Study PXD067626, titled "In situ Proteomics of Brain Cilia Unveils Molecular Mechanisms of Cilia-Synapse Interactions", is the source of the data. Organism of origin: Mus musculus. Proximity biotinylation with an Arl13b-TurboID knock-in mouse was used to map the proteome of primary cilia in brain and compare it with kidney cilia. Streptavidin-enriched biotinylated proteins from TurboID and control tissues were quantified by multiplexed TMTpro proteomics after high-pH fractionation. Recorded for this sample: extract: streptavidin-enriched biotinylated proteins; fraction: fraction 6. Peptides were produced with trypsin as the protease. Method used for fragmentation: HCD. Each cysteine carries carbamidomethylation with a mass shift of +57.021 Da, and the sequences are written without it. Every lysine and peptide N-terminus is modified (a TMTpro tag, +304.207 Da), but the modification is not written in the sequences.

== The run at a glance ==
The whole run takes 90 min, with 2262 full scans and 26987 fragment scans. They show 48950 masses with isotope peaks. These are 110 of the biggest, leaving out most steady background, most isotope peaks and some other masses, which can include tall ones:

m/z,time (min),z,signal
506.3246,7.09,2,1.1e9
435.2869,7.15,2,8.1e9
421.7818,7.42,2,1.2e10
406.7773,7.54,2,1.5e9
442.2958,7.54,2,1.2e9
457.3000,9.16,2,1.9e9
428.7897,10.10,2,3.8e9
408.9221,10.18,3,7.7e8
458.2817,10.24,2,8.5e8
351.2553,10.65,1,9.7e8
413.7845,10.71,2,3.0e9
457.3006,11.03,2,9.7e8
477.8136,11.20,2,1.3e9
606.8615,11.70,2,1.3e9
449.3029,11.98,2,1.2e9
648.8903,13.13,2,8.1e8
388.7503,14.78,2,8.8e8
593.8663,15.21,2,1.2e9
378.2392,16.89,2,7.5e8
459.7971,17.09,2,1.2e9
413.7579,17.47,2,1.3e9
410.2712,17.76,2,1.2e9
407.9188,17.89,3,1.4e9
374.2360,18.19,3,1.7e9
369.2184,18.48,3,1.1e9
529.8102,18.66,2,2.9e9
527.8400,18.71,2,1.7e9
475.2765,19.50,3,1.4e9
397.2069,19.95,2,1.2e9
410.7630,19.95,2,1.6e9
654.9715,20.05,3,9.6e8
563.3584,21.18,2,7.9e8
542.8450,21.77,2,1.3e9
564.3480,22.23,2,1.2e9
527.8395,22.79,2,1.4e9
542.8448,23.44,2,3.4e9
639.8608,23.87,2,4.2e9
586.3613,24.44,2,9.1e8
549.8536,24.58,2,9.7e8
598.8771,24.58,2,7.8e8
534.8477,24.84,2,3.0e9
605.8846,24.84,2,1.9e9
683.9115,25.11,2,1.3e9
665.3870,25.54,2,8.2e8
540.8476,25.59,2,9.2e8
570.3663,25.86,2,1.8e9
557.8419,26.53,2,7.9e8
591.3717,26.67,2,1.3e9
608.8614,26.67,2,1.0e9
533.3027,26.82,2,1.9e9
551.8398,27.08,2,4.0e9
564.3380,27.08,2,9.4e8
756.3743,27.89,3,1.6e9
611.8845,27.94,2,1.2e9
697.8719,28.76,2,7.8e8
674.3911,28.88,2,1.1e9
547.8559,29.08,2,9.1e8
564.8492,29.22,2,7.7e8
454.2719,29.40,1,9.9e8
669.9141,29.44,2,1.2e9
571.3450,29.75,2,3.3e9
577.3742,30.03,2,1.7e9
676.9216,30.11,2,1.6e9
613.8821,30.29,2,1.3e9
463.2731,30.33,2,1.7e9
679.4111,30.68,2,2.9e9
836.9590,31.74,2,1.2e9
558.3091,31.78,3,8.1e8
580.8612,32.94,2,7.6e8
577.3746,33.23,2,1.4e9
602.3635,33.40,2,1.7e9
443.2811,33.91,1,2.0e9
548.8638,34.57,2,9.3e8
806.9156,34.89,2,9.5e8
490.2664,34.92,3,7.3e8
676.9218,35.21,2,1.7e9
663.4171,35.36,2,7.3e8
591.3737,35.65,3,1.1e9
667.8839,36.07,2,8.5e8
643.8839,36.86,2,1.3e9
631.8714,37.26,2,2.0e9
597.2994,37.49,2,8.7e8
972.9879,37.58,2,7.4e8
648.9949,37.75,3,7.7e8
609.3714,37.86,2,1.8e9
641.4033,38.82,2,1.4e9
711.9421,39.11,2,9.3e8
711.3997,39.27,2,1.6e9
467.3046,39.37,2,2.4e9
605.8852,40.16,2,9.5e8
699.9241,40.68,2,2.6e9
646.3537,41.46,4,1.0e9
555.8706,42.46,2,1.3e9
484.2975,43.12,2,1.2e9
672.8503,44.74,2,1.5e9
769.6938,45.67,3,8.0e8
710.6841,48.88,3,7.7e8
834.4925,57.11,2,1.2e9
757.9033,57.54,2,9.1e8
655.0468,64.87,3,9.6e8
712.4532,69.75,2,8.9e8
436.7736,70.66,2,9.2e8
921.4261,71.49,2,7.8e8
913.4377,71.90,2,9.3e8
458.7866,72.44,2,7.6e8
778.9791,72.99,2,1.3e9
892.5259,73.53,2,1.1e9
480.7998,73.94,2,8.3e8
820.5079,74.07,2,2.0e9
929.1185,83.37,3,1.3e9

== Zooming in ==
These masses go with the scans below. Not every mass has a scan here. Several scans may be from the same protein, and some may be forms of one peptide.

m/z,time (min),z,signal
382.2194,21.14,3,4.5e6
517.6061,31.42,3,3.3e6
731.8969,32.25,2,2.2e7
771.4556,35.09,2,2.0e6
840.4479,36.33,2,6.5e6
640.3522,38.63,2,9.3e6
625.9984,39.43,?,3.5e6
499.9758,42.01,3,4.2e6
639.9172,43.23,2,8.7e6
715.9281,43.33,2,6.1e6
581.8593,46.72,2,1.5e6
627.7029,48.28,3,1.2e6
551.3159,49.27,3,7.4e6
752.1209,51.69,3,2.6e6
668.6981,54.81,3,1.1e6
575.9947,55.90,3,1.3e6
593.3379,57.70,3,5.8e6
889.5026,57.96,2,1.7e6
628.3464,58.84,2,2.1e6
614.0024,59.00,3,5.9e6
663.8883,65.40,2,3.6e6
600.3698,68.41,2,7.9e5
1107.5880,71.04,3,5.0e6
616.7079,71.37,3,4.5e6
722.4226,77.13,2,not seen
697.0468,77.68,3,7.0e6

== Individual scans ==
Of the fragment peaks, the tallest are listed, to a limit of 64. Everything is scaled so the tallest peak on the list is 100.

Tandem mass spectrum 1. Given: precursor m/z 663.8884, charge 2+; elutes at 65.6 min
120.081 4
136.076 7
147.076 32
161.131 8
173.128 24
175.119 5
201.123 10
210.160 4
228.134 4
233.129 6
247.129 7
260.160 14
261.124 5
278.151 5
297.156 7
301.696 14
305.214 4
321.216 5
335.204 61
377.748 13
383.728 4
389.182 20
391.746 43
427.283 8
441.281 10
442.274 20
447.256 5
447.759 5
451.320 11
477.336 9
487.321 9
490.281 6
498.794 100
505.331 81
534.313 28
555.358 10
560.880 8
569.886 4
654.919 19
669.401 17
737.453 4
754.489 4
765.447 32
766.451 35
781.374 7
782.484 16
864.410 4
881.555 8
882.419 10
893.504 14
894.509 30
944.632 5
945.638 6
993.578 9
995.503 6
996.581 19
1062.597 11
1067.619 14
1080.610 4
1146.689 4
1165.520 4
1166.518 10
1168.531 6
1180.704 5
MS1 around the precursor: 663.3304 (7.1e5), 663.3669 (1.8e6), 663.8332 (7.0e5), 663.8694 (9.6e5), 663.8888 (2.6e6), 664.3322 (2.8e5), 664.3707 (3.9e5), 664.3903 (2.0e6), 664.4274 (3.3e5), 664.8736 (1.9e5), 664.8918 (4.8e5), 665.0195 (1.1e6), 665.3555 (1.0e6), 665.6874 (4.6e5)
Top hit: HLNLVDALQ - firm
From: HECT domain E3 ubiquitin protein ligase 4 (Hectd4, E9Q2E4)
Annotated peaks: 147.076 y1 | 228.134 internal LN | 260.160 y2 | 305.214 cleaved tag | 391.746 b4²⁺ | 441.281 b5²⁺ | 442.274 b1 | 490.281 b6-NH3²⁺ | 498.794 b6²⁺ | 534.313 b7²⁺ | 555.358 b2 | 669.401 b3 | 754.489 a4 | 782.484 b4 | 881.555 b5 | 996.581 b6 | 1067.619 b7 | 1180.704 b8

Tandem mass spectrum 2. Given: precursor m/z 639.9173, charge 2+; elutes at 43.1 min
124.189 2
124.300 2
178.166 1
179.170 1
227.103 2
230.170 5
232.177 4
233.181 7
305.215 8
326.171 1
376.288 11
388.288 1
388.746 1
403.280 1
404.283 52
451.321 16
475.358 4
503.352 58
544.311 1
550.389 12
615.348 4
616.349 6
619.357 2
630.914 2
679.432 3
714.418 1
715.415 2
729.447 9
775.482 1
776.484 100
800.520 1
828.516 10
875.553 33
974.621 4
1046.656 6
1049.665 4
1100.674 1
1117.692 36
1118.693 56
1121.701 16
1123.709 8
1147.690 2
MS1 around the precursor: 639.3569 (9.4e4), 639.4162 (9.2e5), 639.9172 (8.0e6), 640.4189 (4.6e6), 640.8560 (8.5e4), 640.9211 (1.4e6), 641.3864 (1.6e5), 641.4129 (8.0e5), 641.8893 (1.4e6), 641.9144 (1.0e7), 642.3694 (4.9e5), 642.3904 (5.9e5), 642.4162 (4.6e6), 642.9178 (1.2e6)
Top hit: not identified

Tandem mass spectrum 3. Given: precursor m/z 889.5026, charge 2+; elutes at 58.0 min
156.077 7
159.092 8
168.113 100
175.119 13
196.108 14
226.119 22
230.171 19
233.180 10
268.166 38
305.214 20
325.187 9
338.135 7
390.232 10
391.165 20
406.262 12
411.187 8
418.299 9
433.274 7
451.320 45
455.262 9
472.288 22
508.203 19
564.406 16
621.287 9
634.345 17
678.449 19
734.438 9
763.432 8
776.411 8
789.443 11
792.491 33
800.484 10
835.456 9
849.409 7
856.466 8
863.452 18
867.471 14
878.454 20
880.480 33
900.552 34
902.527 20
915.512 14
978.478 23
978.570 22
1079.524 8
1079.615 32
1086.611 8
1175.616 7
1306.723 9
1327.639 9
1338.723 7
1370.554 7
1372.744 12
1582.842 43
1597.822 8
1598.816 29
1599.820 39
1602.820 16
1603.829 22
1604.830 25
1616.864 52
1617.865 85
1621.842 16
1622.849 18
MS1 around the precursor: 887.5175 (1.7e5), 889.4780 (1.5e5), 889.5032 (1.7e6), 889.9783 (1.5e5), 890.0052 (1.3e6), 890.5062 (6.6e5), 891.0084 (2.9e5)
Top hit: TSQAADTLTIPLSR - good
From: HECT domain E3 ubiquitin protein ligase 4 (Hectd4, E9Q2E4)
Annotated peaks: 175.119 y1 | 305.214 cleaved tag | 406.262 b1 | 455.262 y4-NH3 | 472.288 y4 | 763.432 b5 | 878.454 b6 | 900.552 y8 | 1086.611 y10 | 1175.616 b9-H2O | 1306.723 b10 | 1372.744 y13

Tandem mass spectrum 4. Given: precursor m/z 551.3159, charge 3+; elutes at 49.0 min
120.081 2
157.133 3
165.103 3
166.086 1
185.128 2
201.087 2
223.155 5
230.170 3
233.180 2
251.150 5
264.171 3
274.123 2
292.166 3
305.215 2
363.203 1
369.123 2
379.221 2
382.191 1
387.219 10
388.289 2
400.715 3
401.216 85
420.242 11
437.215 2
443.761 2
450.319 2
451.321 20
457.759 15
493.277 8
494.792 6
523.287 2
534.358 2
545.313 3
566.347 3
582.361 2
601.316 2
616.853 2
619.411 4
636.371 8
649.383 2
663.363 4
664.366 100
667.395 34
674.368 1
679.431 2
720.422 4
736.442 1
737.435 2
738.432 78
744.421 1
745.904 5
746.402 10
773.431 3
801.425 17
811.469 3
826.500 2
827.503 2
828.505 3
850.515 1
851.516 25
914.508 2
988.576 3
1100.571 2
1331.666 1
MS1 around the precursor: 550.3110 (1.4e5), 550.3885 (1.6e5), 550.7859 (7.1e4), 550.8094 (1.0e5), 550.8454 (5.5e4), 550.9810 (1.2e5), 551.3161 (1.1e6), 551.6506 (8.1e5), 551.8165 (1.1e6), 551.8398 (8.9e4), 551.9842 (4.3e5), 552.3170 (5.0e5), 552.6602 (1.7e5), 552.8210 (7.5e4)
Top hit: DMIHIADTK - firm
From: Eukaryotic translation initiation factor 3 subunit L (Eif3l, Q8QZY1)
Annotated peaks: 157.133 internal IA-CO | 185.128 internal IA | 223.155 internal IH-CO | 251.150 internal IH | 305.215 cleaved tag | 382.191 internal MIH | 401.216 b4²⁺ | 420.242 b1 | 437.215 internal HIAD | 451.321 y1 | 457.759 b5²⁺ | 493.277 b6²⁺ | 494.792 y6²⁺ | 523.287 a2 | 534.358 y2-H2O | 545.313 parent-H2O³⁺ | 601.316 b8²⁺ | 616.853 y8²⁺ | 636.371 a3 | 649.383 y3-H2O | 664.366 b3 | 667.395 y3 | 720.422 y4-H2O | 738.432 y4 | 773.431 a4 | 801.425 b4 | 851.516 y5 | 914.508 b5 | 988.576 y6 | 1100.571 b7

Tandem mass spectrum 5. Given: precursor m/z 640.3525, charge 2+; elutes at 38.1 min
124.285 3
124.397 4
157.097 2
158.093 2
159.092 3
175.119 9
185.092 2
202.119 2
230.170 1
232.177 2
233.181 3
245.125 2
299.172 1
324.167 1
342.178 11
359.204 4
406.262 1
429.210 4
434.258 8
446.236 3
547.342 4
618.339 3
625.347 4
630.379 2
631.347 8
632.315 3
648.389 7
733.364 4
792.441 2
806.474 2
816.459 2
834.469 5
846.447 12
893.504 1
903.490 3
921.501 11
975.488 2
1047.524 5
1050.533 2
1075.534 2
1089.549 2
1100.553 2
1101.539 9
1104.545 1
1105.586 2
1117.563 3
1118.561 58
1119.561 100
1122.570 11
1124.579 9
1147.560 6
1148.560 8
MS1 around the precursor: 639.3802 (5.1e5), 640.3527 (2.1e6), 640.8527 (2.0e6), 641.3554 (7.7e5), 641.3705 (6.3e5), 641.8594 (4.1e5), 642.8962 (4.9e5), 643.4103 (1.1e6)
Top hit: EITWSPSR - firm
From: HECT domain E3 ubiquitin protein ligase 4 (Hectd4, E9Q2E4)
Annotated peaks: 158.093 y1-NH3 | 159.092 imm. W | 175.119 y1 | 245.125 y2-NH3 | 342.178 y3-NH3 | 359.204 y3 | 406.262 a1 | 429.210 y4-NH3 | 434.258 b1 | 446.236 y4 | 547.342 b2 | 630.379 b3-H2O | 631.347 parent-H2O²⁺ | 632.315 y5 | 648.389 b3 | 733.364 y6 | 806.474 a4 | 816.459 b4-H2O | 834.469 b4 | 846.447 y7 | 893.504 a5 | 903.490 b5-H2O | 921.501 b5 | 1105.586 b7

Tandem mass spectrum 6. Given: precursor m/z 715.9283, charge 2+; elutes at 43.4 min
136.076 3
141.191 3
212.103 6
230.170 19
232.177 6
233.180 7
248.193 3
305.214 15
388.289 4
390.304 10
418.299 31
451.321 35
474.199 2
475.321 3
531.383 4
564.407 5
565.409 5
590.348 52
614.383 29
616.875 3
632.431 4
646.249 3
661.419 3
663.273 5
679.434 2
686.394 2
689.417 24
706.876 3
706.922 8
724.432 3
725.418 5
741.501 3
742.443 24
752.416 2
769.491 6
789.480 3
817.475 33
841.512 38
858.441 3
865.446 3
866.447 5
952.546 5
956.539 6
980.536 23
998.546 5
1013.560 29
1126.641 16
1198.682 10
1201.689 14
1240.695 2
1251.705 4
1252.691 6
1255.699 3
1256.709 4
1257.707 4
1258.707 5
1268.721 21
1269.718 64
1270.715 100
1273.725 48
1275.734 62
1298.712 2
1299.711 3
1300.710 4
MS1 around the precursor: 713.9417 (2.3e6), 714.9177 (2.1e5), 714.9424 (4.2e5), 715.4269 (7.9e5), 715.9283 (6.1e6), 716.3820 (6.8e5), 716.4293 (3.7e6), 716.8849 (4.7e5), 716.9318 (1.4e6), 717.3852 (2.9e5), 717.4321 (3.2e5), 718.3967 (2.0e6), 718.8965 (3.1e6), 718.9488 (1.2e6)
Top hit: LGDVQYK - firm
From: Teneurin-4 (Tenm4, Q3UHK6) (or a close relative)
Annotated peaks: 136.076 imm. Y | 305.214 cleaved tag | 390.304 a1 | 418.299 b1 | 451.321 y1 | 475.321 b2 | 590.348 b3 | 614.383 y2 | 661.419 a4 | 689.417 b4 | 706.922 parent-H2O²⁺ | 724.432 y3-H2O | 725.418 y3-NH3 | 742.443 y3 | 789.480 a5 | 817.475 b5 | 841.512 y4 | 952.546 a6 | 956.539 y5 | 980.536 b6 | 1013.560 y6

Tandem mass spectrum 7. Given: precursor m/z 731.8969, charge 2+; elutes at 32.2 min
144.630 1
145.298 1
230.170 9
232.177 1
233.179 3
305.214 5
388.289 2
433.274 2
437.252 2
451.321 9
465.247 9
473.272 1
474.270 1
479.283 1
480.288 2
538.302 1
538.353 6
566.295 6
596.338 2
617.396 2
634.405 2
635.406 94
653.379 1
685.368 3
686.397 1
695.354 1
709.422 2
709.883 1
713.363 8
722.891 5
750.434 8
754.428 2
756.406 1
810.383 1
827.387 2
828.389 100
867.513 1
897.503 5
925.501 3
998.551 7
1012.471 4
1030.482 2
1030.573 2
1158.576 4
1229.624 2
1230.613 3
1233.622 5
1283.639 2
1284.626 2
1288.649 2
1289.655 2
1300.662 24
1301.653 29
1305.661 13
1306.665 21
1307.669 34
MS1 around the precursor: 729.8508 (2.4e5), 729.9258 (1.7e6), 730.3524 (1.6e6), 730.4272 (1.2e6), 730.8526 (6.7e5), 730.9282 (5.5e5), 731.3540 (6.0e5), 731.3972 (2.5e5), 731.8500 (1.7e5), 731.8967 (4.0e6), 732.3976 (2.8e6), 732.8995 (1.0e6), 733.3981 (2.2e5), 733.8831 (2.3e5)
Top hit: CTFDPSK - firm
From: Glypican-5 (Gpc5, Q8CAL5) (or a close relative)
Annotated peaks: 305.214 cleaved tag | 437.252 a1 | 451.321 y1 | 465.247 b1 | 538.302 a2 | 538.353 y2 | 566.295 b2 | 617.396 y3-H2O | 635.406 y3 | 685.368 a3 | 695.354 b3-H2O | 713.363 b3 | 722.891 parent-H2O²⁺ | 750.434 y4 | 810.383 b4-H2O | 828.389 b4 | 897.503 y5 | 998.551 y6 | 1012.471 b6

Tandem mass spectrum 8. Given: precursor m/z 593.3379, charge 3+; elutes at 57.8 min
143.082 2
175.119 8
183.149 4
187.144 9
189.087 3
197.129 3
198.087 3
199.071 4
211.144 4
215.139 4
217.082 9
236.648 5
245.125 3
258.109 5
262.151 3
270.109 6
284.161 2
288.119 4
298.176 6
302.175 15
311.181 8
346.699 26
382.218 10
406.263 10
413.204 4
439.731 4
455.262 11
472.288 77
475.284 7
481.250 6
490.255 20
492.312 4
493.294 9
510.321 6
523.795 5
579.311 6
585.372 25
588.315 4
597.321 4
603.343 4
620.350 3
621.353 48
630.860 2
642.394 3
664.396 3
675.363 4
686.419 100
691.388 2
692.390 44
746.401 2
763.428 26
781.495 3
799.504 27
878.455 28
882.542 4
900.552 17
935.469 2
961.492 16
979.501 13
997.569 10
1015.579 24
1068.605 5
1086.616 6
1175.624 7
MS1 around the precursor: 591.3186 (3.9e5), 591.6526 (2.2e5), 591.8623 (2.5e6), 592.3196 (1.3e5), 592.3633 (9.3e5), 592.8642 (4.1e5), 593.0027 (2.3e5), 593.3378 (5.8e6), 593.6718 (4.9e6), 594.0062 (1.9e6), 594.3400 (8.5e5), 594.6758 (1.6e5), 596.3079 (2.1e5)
Same neutral mass as scan 3, in a different charge state and at about the same time. Recurring here: that scan's b1, b5, b6, y1, y4, y8 and y10.
Top hit: TSQAADTLTIPLSR - firm
From: HECT domain E3 ubiquitin protein ligase 4 (Hectd4, E9Q2E4)
Annotated peaks: 143.082 internal AA | 175.119 y1 | 183.149 internal IP-CO | 187.144 internal TL-CO | 189.087 internal DT-CO | 197.129 internal TL-H2O | 199.071 internal DT-H2O | 211.144 internal IP | 215.139 internal TL | 217.082 internal DT | 236.648 y4²⁺ | 245.125 y2-NH3 | 258.109 internal AAD | 262.151 y2 | 270.109 internal ADT-H2O | 288.119 internal ADT | 298.176 internal PLS | 406.263 b1 | 455.262 y4-NH3 | 472.288 y4 | 475.284 b2-H2O | 493.294 b2 | 585.372 y5 | 603.343 b3-H2O | 621.353 b3 | 664.396 a4 | 675.363 b4-NH3 | 686.419 y6 | 692.390 b4 | 746.401 b5-NH3 | 763.428 b5 | 781.495 y7-H2O | 799.504 y7 | 878.455 b6 | 882.542 y8-H2O | 900.552 y8 | 961.492 b7-H2O | 979.501 b7 | 997.569 y9-H2O | 1015.579 y9 | 1068.605 y10-H2O | 1086.616 y10 | 1175.624 b9-H2O

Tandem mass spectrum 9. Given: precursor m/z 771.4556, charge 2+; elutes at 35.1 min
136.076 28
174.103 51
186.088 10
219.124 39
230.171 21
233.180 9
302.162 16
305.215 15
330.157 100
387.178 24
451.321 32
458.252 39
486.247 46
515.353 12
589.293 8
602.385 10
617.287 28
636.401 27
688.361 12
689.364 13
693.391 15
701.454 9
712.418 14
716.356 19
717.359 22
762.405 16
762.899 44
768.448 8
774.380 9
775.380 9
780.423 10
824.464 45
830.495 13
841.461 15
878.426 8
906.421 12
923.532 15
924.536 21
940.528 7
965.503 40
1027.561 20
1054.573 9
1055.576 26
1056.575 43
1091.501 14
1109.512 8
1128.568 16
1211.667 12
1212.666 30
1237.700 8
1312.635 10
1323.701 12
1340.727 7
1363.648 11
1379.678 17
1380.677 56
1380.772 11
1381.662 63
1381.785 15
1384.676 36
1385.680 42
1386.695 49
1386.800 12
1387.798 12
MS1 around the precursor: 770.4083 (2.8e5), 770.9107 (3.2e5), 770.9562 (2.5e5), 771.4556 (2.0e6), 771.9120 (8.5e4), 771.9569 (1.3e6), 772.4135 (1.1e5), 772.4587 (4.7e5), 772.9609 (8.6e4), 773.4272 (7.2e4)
Top hit: PISVESSSK - fair
From: Calcyclin-binding protein (Cacybp, Q9CXW3), if the peptide is right
Annotated peaks: 305.215 cleaved tag | 451.321 y1 | 515.353 b2 | 602.385 b3 | 701.454 b4 | 712.418 y4 | 830.495 b5 | 841.461 y5 | 940.528 y6 | 1027.561 y7

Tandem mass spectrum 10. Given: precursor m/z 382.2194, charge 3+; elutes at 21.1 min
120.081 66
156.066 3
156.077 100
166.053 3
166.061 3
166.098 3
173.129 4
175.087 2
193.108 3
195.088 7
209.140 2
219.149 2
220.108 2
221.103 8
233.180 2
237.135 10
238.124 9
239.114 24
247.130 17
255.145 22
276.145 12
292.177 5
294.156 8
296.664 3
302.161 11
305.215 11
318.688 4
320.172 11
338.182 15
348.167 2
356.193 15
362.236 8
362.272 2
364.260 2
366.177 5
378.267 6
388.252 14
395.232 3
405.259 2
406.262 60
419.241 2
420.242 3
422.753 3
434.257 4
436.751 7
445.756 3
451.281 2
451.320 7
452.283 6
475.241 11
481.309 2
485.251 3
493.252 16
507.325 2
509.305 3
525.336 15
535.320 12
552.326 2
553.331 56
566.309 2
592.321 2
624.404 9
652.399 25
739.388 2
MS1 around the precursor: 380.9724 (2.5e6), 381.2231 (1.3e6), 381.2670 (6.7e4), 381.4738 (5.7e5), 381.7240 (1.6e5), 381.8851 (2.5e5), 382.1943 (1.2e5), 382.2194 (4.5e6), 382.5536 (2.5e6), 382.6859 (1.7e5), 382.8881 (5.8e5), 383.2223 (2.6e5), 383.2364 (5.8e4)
Top hit: TFVHTVH - firm
From: HECT domain E3 ubiquitin protein ligase 4 (Hectd4, E9Q2E4)
Annotated peaks: 120.081 imm. F | 156.077 y1 | 221.103 internal HT-H2O | 237.135 y2-H2O | 238.124 y4-H2O²⁺ | 239.114 internal HT | 247.130 y4²⁺ | 255.145 y2 | 296.664 y5²⁺ | 305.215 cleaved tag | 338.182 y3-H2O | 356.193 y3 | 378.267 a1 | 395.232 b4²⁺ | 406.262 b1 | 436.751 b5-H2O²⁺ | 445.756 b5²⁺ | 475.241 y4-H2O | 485.251 internal FVHT | 493.252 y4 | 525.336 a2 | 535.320 b2-H2O | 553.331 b2 | 592.321 y5 | 624.404 a3 | 652.399 b3 | 739.388 y6

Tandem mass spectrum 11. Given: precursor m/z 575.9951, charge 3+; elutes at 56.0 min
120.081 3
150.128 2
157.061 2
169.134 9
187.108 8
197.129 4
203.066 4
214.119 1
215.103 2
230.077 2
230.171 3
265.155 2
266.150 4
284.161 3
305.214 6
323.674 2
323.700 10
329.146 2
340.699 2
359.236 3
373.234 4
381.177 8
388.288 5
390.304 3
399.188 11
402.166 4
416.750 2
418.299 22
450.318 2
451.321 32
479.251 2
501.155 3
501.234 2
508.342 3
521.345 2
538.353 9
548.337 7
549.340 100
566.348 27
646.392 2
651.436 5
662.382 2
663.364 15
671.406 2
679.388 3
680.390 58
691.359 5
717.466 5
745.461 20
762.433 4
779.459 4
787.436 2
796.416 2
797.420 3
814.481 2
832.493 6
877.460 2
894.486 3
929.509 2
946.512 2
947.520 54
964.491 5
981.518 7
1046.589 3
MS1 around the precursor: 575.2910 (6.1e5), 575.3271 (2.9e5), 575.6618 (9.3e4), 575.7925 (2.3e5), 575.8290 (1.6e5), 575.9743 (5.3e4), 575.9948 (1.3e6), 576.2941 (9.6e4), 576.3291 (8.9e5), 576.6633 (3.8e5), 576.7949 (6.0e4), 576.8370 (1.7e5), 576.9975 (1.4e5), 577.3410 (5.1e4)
Top hit: LMPVSDVNDK - firm
From: Amidophosphoribosyltransferase (Ppat, Q8CIH9)
Annotated peaks: 169.134 internal PV-CO | 187.108 internal VS | 197.129 internal PV | 203.066 internal SD | 214.119 internal VN | 215.103 internal DV | 230.077 internal ND | 266.150 internal PVS-H2O | 284.161 internal PVS | 305.214 cleaved tag | 329.146 internal DVN | 340.699 y3²⁺ | 390.304 a1 | 399.188 internal PVSD | 418.299 b1 | 451.321 y1 | 521.345 a2 | 548.337 y2-H2O | 549.340 b2 | 566.348 y2 | 646.392 b3 | 662.382 y3-H2O | 663.364 y3-NH3 | 680.390 y3 | 717.466 a4 | 745.461 b4 | 762.433 y4-NH3 | 779.459 y4 | 814.481 b5-H2O | 832.493 b5 | 877.460 y5-NH3 | 894.486 y5 | 929.509 b6-H2O | 947.520 b6 | 964.491 y6-NH3 | 981.518 y6 | 1046.589 b7

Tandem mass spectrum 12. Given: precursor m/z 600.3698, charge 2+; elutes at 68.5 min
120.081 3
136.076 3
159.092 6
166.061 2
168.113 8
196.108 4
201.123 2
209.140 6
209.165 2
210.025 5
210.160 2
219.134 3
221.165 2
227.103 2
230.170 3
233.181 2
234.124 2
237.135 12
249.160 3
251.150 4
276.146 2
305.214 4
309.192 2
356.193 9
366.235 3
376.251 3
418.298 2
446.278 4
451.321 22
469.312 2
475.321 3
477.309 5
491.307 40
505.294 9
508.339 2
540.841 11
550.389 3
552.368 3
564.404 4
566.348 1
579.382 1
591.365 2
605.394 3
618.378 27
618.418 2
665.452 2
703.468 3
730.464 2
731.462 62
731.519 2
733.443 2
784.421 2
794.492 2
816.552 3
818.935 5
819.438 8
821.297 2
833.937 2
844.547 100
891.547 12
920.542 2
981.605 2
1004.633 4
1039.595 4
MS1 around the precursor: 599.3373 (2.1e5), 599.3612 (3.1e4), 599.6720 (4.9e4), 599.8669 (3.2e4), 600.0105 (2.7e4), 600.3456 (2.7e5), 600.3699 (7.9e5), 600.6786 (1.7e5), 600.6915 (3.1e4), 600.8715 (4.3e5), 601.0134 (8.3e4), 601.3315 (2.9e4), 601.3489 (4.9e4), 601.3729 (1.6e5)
Top hit: AELLLHVT - firm
From: HECT domain E3 ubiquitin protein ligase 4 (Hectd4, E9Q2E4)
Annotated peaks: 201.123 y2-H2O | 209.140 internal HV-CO | 219.134 y2 | 237.135 internal HV | 251.150 internal LH | 305.214 cleaved tag | 356.193 y3 | 376.251 b1 | 491.307 b6²⁺ | 505.294 b2 | 540.841 b7²⁺ | 591.365 parent-H2O²⁺ | 618.378 b3 | 703.468 a4 | 731.462 b4 | 816.552 a5 | 844.547 b5 | 981.605 b6

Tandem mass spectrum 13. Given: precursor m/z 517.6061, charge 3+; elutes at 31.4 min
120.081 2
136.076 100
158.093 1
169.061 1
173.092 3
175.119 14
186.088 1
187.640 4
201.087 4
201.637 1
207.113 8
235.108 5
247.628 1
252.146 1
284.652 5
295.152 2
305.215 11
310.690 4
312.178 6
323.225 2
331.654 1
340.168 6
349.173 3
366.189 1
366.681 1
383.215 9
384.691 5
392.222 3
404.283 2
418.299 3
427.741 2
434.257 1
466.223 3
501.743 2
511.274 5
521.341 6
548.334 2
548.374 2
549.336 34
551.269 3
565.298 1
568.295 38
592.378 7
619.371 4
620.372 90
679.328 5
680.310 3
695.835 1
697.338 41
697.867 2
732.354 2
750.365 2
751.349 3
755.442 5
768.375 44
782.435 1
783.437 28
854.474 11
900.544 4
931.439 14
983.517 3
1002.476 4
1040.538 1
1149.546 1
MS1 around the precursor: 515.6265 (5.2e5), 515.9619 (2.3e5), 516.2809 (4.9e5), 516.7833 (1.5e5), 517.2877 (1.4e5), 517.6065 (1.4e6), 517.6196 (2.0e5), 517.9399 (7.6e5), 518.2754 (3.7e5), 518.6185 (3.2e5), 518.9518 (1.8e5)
Top hit: PFAYAEGQAHR - firm
From: HECT domain E3 ubiquitin protein ligase 4 (Hectd4, E9Q2E4)
Annotated peaks: 120.081 imm. F | 136.076 imm. Y | 158.093 y1-NH3 | 173.092 internal AE-CO | 175.119 y1 | 186.088 internal GQ | 201.087 internal AE | 207.113 internal AY-CO | 235.108 internal AY | 247.628 y4-NH3²⁺ | 284.652 y5²⁺ | 295.152 y2-NH3 | 305.215 cleaved tag | 312.178 y2 | 340.168 y6-H2O²⁺ | 349.173 y6²⁺ | 366.189 y3-NH3 | 383.215 y3 | 384.691 y7²⁺ | 466.223 y8²⁺ | 501.743 y9²⁺ | 511.274 y4 | 521.341 a2 | 549.336 b2 | 551.269 y5-NH3 | 568.295 y5 | 592.378 a3 | 620.372 b3 | 679.328 y6-H2O | 680.310 y6-NH3 | 697.338 y6 | 750.365 y7-H2O | 751.349 y7-NH3 | 755.442 a4 | 768.375 y7 | 783.437 b4 | 854.474 b5 | 931.439 y8 | 983.517 b6 | 1002.476 y9 | 1040.538 b7 | 1149.546 y10

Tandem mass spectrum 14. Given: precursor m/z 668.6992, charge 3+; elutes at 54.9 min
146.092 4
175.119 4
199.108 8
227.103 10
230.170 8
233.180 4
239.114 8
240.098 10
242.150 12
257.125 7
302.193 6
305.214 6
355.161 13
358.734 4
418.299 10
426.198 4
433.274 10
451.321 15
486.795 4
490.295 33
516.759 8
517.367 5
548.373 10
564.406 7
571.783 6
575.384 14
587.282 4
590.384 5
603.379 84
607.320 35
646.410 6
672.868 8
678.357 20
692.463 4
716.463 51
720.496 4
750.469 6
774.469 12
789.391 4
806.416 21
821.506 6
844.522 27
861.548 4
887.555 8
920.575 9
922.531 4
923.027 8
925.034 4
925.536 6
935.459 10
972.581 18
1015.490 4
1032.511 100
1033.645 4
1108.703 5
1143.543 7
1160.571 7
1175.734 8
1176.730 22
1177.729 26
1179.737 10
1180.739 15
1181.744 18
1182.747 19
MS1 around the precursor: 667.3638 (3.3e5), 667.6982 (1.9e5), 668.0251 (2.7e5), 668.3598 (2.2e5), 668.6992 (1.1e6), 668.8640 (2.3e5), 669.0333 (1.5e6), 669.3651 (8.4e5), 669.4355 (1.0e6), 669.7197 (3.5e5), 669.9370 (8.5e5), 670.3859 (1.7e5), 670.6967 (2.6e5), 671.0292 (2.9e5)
Top hit: QGLLQQPEQAPFTSR - firm
From: HECT domain E3 ubiquitin protein ligase 4 (Hectd4, E9Q2E4)
Annotated peaks: 175.119 y1 | 199.108 internal PE-CO | 227.103 internal PE | 242.150 internal LQ | 257.125 internal QQ | 305.214 cleaved tag | 355.161 internal QPE | 426.198 internal PEQA | 433.274 b1 | 490.295 b2 | 516.759 y9²⁺ | 571.783 y10-H2O²⁺ | 575.384 a3 | 603.379 b3 | 607.320 y5 | 678.357 y6 | 716.463 b4 | 789.391 y7-NH3 | 806.416 y7 | 844.522 b5 | 935.459 y8 | 972.581 b6 | 1015.490 y9-NH3 | 1032.511 y9 | 1143.543 y10-NH3 | 1160.571 y10

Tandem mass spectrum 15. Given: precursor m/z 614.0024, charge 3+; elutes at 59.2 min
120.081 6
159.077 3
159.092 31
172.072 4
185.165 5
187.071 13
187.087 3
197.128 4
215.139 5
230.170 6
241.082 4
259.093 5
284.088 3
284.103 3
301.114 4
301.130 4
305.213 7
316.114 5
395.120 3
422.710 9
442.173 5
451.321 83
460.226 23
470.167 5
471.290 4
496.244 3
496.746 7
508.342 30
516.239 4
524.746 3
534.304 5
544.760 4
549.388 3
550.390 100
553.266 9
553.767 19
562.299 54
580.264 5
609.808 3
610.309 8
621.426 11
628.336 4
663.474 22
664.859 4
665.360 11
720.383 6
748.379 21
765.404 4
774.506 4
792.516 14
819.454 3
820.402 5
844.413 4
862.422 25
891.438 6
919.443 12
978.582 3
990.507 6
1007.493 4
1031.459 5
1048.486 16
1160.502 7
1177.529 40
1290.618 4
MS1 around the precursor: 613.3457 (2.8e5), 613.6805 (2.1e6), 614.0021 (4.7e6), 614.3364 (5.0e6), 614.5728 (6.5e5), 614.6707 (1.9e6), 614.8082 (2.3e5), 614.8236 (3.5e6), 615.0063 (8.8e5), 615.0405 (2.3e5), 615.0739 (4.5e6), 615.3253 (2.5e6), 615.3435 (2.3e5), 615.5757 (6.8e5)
Top hit: PCWNGEEIVK - firm
From: Glypican-5 (Gpc5, Q8CAL5)
Annotated peaks: 159.077 internal GE-CO | 159.092 imm. W | 172.072 internal NG | 187.071 internal GE | 241.082 internal EE-H2O | 259.093 internal EE | 301.114 internal NGE | 301.130 internal WN | 305.213 cleaved tag | 316.114 internal GEE | 451.321 y1 | 534.304 a2 | 550.390 y2 | 562.299 b2 | 663.474 y3 | 720.383 a3 | 748.379 b3 | 774.506 y4-H2O | 792.516 y4 | 844.413 b4-H2O | 862.422 b4 | 919.443 b5 | 978.582 y6 | 1031.459 b6-NH3 | 1048.486 b6 | 1160.502 b7-NH3 | 1177.529 b7 | 1290.618 b8

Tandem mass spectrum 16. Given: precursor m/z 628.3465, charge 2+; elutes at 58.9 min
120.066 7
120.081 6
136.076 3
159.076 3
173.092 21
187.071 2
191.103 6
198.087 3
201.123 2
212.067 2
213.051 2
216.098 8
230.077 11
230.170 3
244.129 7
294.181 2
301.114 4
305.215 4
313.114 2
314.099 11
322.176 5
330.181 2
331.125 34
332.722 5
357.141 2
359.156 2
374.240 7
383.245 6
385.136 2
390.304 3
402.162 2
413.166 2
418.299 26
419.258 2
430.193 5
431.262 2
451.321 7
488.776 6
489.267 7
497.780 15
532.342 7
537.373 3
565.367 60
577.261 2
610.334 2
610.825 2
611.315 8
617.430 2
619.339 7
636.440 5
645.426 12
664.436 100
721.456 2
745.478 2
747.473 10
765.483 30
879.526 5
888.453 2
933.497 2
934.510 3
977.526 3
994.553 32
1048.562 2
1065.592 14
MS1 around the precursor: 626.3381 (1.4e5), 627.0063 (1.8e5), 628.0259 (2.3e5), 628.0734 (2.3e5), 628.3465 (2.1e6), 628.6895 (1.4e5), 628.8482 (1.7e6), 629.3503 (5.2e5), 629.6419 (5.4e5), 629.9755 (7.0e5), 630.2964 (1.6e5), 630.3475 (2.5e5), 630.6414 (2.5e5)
Top hit: LFVTNDAAT - firm
From: T-complex protein 1 subunit theta (Cct8, P42932)
Annotated peaks: 120.066 y1 | 120.081 imm. F | 159.076 internal DA-CO | 173.092 y2-H2O | 187.071 internal DA | 191.103 y2 | 198.087 internal TN-H2O | 201.123 internal VT | 216.098 internal TN | 230.077 internal ND | 244.129 y3-H2O | 301.114 internal NDA | 305.215 cleaved tag | 313.114 internal TND-H2O | 331.125 internal TND | 359.156 y4-H2O | 390.304 a1 | 402.162 internal TNDA | 418.299 b1 | 430.193 internal VTND | 537.373 a2 | 565.367 b2 | 619.339 parent-H2O²⁺ | 636.440 a3 | 664.436 b3 | 747.473 b4-H2O | 765.483 b4 | 879.526 b5 | 977.526 b6-NH3 | 994.553 b6 | 1048.562 b7-NH3 | 1065.592 b7

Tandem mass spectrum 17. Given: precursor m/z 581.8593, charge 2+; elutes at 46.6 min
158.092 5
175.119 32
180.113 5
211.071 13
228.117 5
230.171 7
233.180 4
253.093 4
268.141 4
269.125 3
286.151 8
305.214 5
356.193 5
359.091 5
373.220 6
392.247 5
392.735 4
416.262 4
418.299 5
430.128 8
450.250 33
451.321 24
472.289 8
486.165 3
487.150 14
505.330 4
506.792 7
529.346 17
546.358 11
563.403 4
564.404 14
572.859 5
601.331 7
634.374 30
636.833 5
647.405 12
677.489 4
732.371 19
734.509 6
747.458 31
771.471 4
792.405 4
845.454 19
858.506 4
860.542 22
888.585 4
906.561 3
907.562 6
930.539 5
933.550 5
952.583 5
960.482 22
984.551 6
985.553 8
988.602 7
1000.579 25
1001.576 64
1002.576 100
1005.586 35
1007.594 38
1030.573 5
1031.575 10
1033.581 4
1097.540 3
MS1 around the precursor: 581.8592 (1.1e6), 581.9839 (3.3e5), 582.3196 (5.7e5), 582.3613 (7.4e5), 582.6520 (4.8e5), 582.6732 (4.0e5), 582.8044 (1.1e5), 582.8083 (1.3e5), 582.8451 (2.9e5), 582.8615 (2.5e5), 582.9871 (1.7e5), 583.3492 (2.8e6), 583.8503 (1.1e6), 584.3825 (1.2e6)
Top hit: SLEILQR - firm
From: Unconventional myosin-IXa (Myo9a, Q8C170)
Annotated peaks: 158.092 y1-NH3 | 175.119 y1 | 286.151 y2-NH3 | 305.214 cleaved tag | 392.247 b1 | 416.262 y3 | 505.330 b2 | 529.346 y4 | 572.859 parent-H2O²⁺ | 634.374 b3 | 747.458 b4 | 771.471 y6 | 860.542 b5 | 988.602 b6

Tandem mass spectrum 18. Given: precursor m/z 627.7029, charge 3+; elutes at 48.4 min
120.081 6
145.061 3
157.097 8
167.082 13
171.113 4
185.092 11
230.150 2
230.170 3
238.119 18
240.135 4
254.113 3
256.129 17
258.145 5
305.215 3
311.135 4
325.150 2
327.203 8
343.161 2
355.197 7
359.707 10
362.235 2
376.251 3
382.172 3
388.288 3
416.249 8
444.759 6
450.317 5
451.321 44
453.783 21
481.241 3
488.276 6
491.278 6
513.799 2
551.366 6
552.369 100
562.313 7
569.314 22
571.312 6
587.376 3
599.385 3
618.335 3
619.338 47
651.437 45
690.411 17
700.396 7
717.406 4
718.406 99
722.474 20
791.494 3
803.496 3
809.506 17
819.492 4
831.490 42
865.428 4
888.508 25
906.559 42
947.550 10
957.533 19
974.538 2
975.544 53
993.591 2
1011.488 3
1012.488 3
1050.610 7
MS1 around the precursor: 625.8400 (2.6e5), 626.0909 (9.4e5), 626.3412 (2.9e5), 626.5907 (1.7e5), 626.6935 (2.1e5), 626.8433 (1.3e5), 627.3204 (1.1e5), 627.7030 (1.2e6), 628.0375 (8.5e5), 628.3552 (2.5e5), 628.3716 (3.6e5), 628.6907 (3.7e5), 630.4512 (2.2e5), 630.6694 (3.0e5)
Top hit: GEAGVLGSPSAVTK - firm
From: Unconventional myosin-IXa (Myo9a, Q8C170)
Annotated peaks: 145.061 internal GS | 157.097 internal GV | 167.082 internal SP-H2O | 171.113 internal LG | 185.092 internal SP | 238.119 internal PSA-H2O | 240.135 internal LGS-H2O | 256.129 internal PSA | 258.145 internal LGS | 305.215 cleaved tag | 327.203 internal GVLG | 343.161 internal SPSA | 355.197 internal LGSP | 362.235 b1 | 451.321 y1 | 453.783 y6²⁺ | 491.278 b2 | 552.369 y2 | 562.313 b3 | 619.338 b4 | 651.437 y3 | 690.411 a5 | 700.396 b5-H2O | 718.406 b5 | 722.474 y4 | 791.494 y5-H2O | 803.496 a6 | 809.506 y5 | 831.490 b6 | 888.508 b7 | 906.559 y6 | 947.550 a8 | 957.533 b8-H2O | 975.544 b8 | 993.591 y7 | 1050.610 y8

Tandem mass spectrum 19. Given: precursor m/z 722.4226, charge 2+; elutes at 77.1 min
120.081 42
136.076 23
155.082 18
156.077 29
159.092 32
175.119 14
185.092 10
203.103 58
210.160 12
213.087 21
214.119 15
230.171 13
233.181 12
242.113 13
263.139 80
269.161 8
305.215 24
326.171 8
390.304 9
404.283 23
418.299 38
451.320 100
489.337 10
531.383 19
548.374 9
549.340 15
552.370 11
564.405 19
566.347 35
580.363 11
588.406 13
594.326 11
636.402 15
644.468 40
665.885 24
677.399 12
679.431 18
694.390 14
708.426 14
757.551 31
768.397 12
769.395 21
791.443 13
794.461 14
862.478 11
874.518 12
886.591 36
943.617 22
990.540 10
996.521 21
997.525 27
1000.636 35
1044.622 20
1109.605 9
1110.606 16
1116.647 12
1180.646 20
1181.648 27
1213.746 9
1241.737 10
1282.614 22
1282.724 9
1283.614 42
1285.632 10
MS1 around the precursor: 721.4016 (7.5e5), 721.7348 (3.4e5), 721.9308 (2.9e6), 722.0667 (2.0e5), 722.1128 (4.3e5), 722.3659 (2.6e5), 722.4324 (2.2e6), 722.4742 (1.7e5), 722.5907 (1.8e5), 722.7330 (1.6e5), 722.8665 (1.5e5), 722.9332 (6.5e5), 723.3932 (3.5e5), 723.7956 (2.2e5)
Top hit: LLLLEGGPGSPS - firm
From: HECT domain E3 ubiquitin protein ligase 4 (Hectd4, E9Q2E4)
Annotated peaks: 185.092 y2-H2O | 203.103 y2 | 242.113 internal PGS | 305.215 cleaved tag | 390.304 a1 | 418.299 b1 | 531.383 b2 | 644.468 b3 | 757.551 b4 | 886.591 b5 | 943.617 b6 | 1000.636 b7 | 1213.746 a10 | 1241.737 b10

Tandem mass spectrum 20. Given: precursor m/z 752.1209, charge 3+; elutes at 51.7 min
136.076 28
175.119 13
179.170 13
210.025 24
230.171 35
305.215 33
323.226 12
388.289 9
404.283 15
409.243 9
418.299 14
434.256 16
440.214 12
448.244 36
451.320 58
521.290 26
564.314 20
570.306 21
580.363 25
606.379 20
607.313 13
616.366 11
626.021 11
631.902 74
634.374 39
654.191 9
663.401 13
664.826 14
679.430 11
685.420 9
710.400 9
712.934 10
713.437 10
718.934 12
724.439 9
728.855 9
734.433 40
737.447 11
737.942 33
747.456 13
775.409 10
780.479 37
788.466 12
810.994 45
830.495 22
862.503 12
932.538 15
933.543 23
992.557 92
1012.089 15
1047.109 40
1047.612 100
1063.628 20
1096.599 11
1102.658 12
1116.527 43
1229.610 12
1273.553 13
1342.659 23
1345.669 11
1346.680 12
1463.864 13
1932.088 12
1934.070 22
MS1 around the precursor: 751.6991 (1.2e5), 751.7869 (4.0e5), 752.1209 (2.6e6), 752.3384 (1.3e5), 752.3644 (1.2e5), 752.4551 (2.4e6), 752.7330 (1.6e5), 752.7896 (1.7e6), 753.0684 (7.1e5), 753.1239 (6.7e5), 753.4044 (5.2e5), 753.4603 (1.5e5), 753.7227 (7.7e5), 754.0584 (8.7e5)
Top hit: ESLPVKPDTVEK - firm
From: Protein DENND6A (Dennd6a, Q8BH65)
Annotated peaks: 305.215 cleaved tag | 434.256 b1 | 451.320 y1 | 521.290 b2 | 580.363 y2 | 606.379 a3 | 616.366 b3-H2O | 631.902 b6²⁺ | 634.374 b3 | 679.430 y3 | 712.934 y7²⁺ | 713.437 y7²⁺ M+1 | 737.942 b8²⁺ | 780.479 y4 | 788.466 b9²⁺ | 810.994 y9²⁺ | 830.495 b5 | 992.557 y6

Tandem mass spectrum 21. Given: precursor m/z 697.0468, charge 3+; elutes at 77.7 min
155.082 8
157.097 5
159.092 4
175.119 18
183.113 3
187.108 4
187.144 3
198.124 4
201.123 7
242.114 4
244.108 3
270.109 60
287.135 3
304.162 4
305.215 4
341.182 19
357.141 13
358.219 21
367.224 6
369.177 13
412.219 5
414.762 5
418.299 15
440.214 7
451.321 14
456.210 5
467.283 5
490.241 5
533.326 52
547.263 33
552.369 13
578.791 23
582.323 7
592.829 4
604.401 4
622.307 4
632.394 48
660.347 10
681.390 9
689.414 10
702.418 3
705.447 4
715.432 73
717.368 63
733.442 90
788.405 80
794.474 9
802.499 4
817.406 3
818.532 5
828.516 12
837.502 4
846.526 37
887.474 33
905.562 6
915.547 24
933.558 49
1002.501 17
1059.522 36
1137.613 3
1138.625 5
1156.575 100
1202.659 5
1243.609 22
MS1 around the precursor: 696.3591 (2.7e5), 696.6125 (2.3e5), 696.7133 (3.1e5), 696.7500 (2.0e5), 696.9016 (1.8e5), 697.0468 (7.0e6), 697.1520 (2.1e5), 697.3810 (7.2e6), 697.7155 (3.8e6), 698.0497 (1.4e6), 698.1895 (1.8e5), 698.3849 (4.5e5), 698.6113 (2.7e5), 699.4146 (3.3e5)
Top hit: LDVTLSPGDVAGIGWER - firm
From: HECT domain E3 ubiquitin protein ligase 4 (Hectd4, E9Q2E4)
Annotated peaks: 155.082 internal PG | 159.092 imm. W | 175.119 y1 | 183.113 internal VT-H2O | 201.123 internal VT | 242.114 internal SPG | 244.108 internal GW | 270.109 internal PGD | 287.135 y2-NH3 | 304.162 y2 | 305.215 cleaved tag | 357.141 internal SPGD | 369.177 internal PGDV | 418.299 b1 | 440.214 internal PGDVA | 490.241 y3 | 533.326 b2 | 547.263 y4 | 578.791 y11²⁺ | 604.401 a3 | 622.307 y12²⁺ | 632.394 b3 | 660.347 y5 | 705.447 a4 | 715.432 b4-H2O | 717.368 y6 | 733.442 b4 | 788.405 y7 | 818.532 a5 | 828.516 b5-H2O | 846.526 b5 | 887.474 y8 | 905.562 a6 | 915.547 b6-H2O | 933.558 b6 | 1002.501 y9 | 1059.522 y10 | 1156.575 y11 | 1202.659 b9 | 1243.609 y12

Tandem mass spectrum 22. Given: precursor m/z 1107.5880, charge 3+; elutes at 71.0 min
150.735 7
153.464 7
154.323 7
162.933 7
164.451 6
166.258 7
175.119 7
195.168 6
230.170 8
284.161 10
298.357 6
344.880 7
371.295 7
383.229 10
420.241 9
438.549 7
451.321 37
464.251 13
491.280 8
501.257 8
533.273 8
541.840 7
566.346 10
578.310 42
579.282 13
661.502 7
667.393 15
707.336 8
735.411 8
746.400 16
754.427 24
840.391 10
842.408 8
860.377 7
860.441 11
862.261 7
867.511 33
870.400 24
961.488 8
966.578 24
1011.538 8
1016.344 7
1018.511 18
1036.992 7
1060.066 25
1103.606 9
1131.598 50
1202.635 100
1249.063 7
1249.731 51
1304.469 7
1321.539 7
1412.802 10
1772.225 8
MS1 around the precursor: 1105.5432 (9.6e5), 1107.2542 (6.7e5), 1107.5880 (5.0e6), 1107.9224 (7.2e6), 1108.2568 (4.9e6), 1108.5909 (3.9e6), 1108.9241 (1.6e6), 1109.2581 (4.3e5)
Top hit: DASPANTGLAPPPTADQYPSVVLSTDK - firm
From: HECT domain E3 ubiquitin protein ligase 4 (Hectd4, E9Q2E4)
Annotated peaks: 284.161 internal PSV | 383.229 internal PSVV | 420.241 b1 | 451.321 y1 | 464.251 internal PPPTA | 491.280 b2 | 566.346 y2 | 578.310 b3 | 579.282 internal PPPTAD | 667.393 y3 | 746.400 b5 | 754.427 y4 | 860.441 b6 | 867.511 y5 | 961.488 b7 | 966.578 y6 | 1011.538 y16²⁺ | 1018.511 b8 | 1060.066 y17²⁺ | 1103.606 a9 | 1131.598 b9 | 1202.635 b10 | 1249.731 y9 | 1412.802 y10

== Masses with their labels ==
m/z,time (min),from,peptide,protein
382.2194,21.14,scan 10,TFVHTVH,Hectd4
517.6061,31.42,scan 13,PFAYAEGQAHR,Hectd4
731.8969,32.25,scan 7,CTFDPSK,Gpc5 (or a close relative)
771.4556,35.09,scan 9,PISVESSSK (uncertain),"Cacybp, if the peptide is right"
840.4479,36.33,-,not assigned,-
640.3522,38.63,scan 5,EITWSPSR,Hectd4
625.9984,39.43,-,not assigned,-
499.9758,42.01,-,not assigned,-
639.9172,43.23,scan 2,not assigned,-
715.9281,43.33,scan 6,LGDVQYK,Tenm4 (or a close relative)
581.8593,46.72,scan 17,SLEILQR,Myo9a
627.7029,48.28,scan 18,GEAGVLGSPSAVTK,Myo9a
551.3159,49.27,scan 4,DMIHIADTK,Eif3l
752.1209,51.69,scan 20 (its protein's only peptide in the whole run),ESLPVKPDTVEK,Dennd6a (rests on one peptide)
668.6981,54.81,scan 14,QGLLQQPEQAPFTSR,Hectd4
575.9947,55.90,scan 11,LMPVSDVNDK,Ppat
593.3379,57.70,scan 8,TSQAADTLTIPLSR,Hectd4
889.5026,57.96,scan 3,TSQAADTLTIPLSR,Hectd4
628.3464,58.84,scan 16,LFVTNDAAT,Cct8
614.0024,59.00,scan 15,PCWNGEEIVK,Gpc5
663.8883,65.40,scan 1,HLNLVDALQ,Hectd4
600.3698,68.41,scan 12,AELLLHVT,Hectd4
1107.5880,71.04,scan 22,DASPANTGLAPPPTADQYPSVVLSTDK,Hectd4
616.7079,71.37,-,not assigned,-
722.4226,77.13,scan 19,LLLLEGGPGSPS,Hectd4
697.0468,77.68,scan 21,LDVTLSPGDVAGIGWER,Hectd4

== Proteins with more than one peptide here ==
- Scans 1, 3, 5, 8, 10, 12, 13, 14, 19, 21 and 22: 10 peptides of HECT domain E3 ubiquitin protein ligase 4 (Hectd4, E9Q2E4). These scans cover residues 133-147, 240-246, 266-277, 1337-1345, 1479-1486, 2209-2222, 2362-2369, 2483-2499, 2556-2566 and 3067-3093 of its 4418 residues.
- Scans 7 and 15: 2 peptides of Glypican-5 (Gpc5, Q8CAL5). These scans cover residues 358-364 and 417-426 of its 572 residues. 1 of the peptides could also come from a close relative.
- Scans 17 and 18: 2 peptides of Unconventional myosin-IXa (Myo9a, Q8C170). These scans cover residues 755-761 and 1576-1589 of its 2542 residues.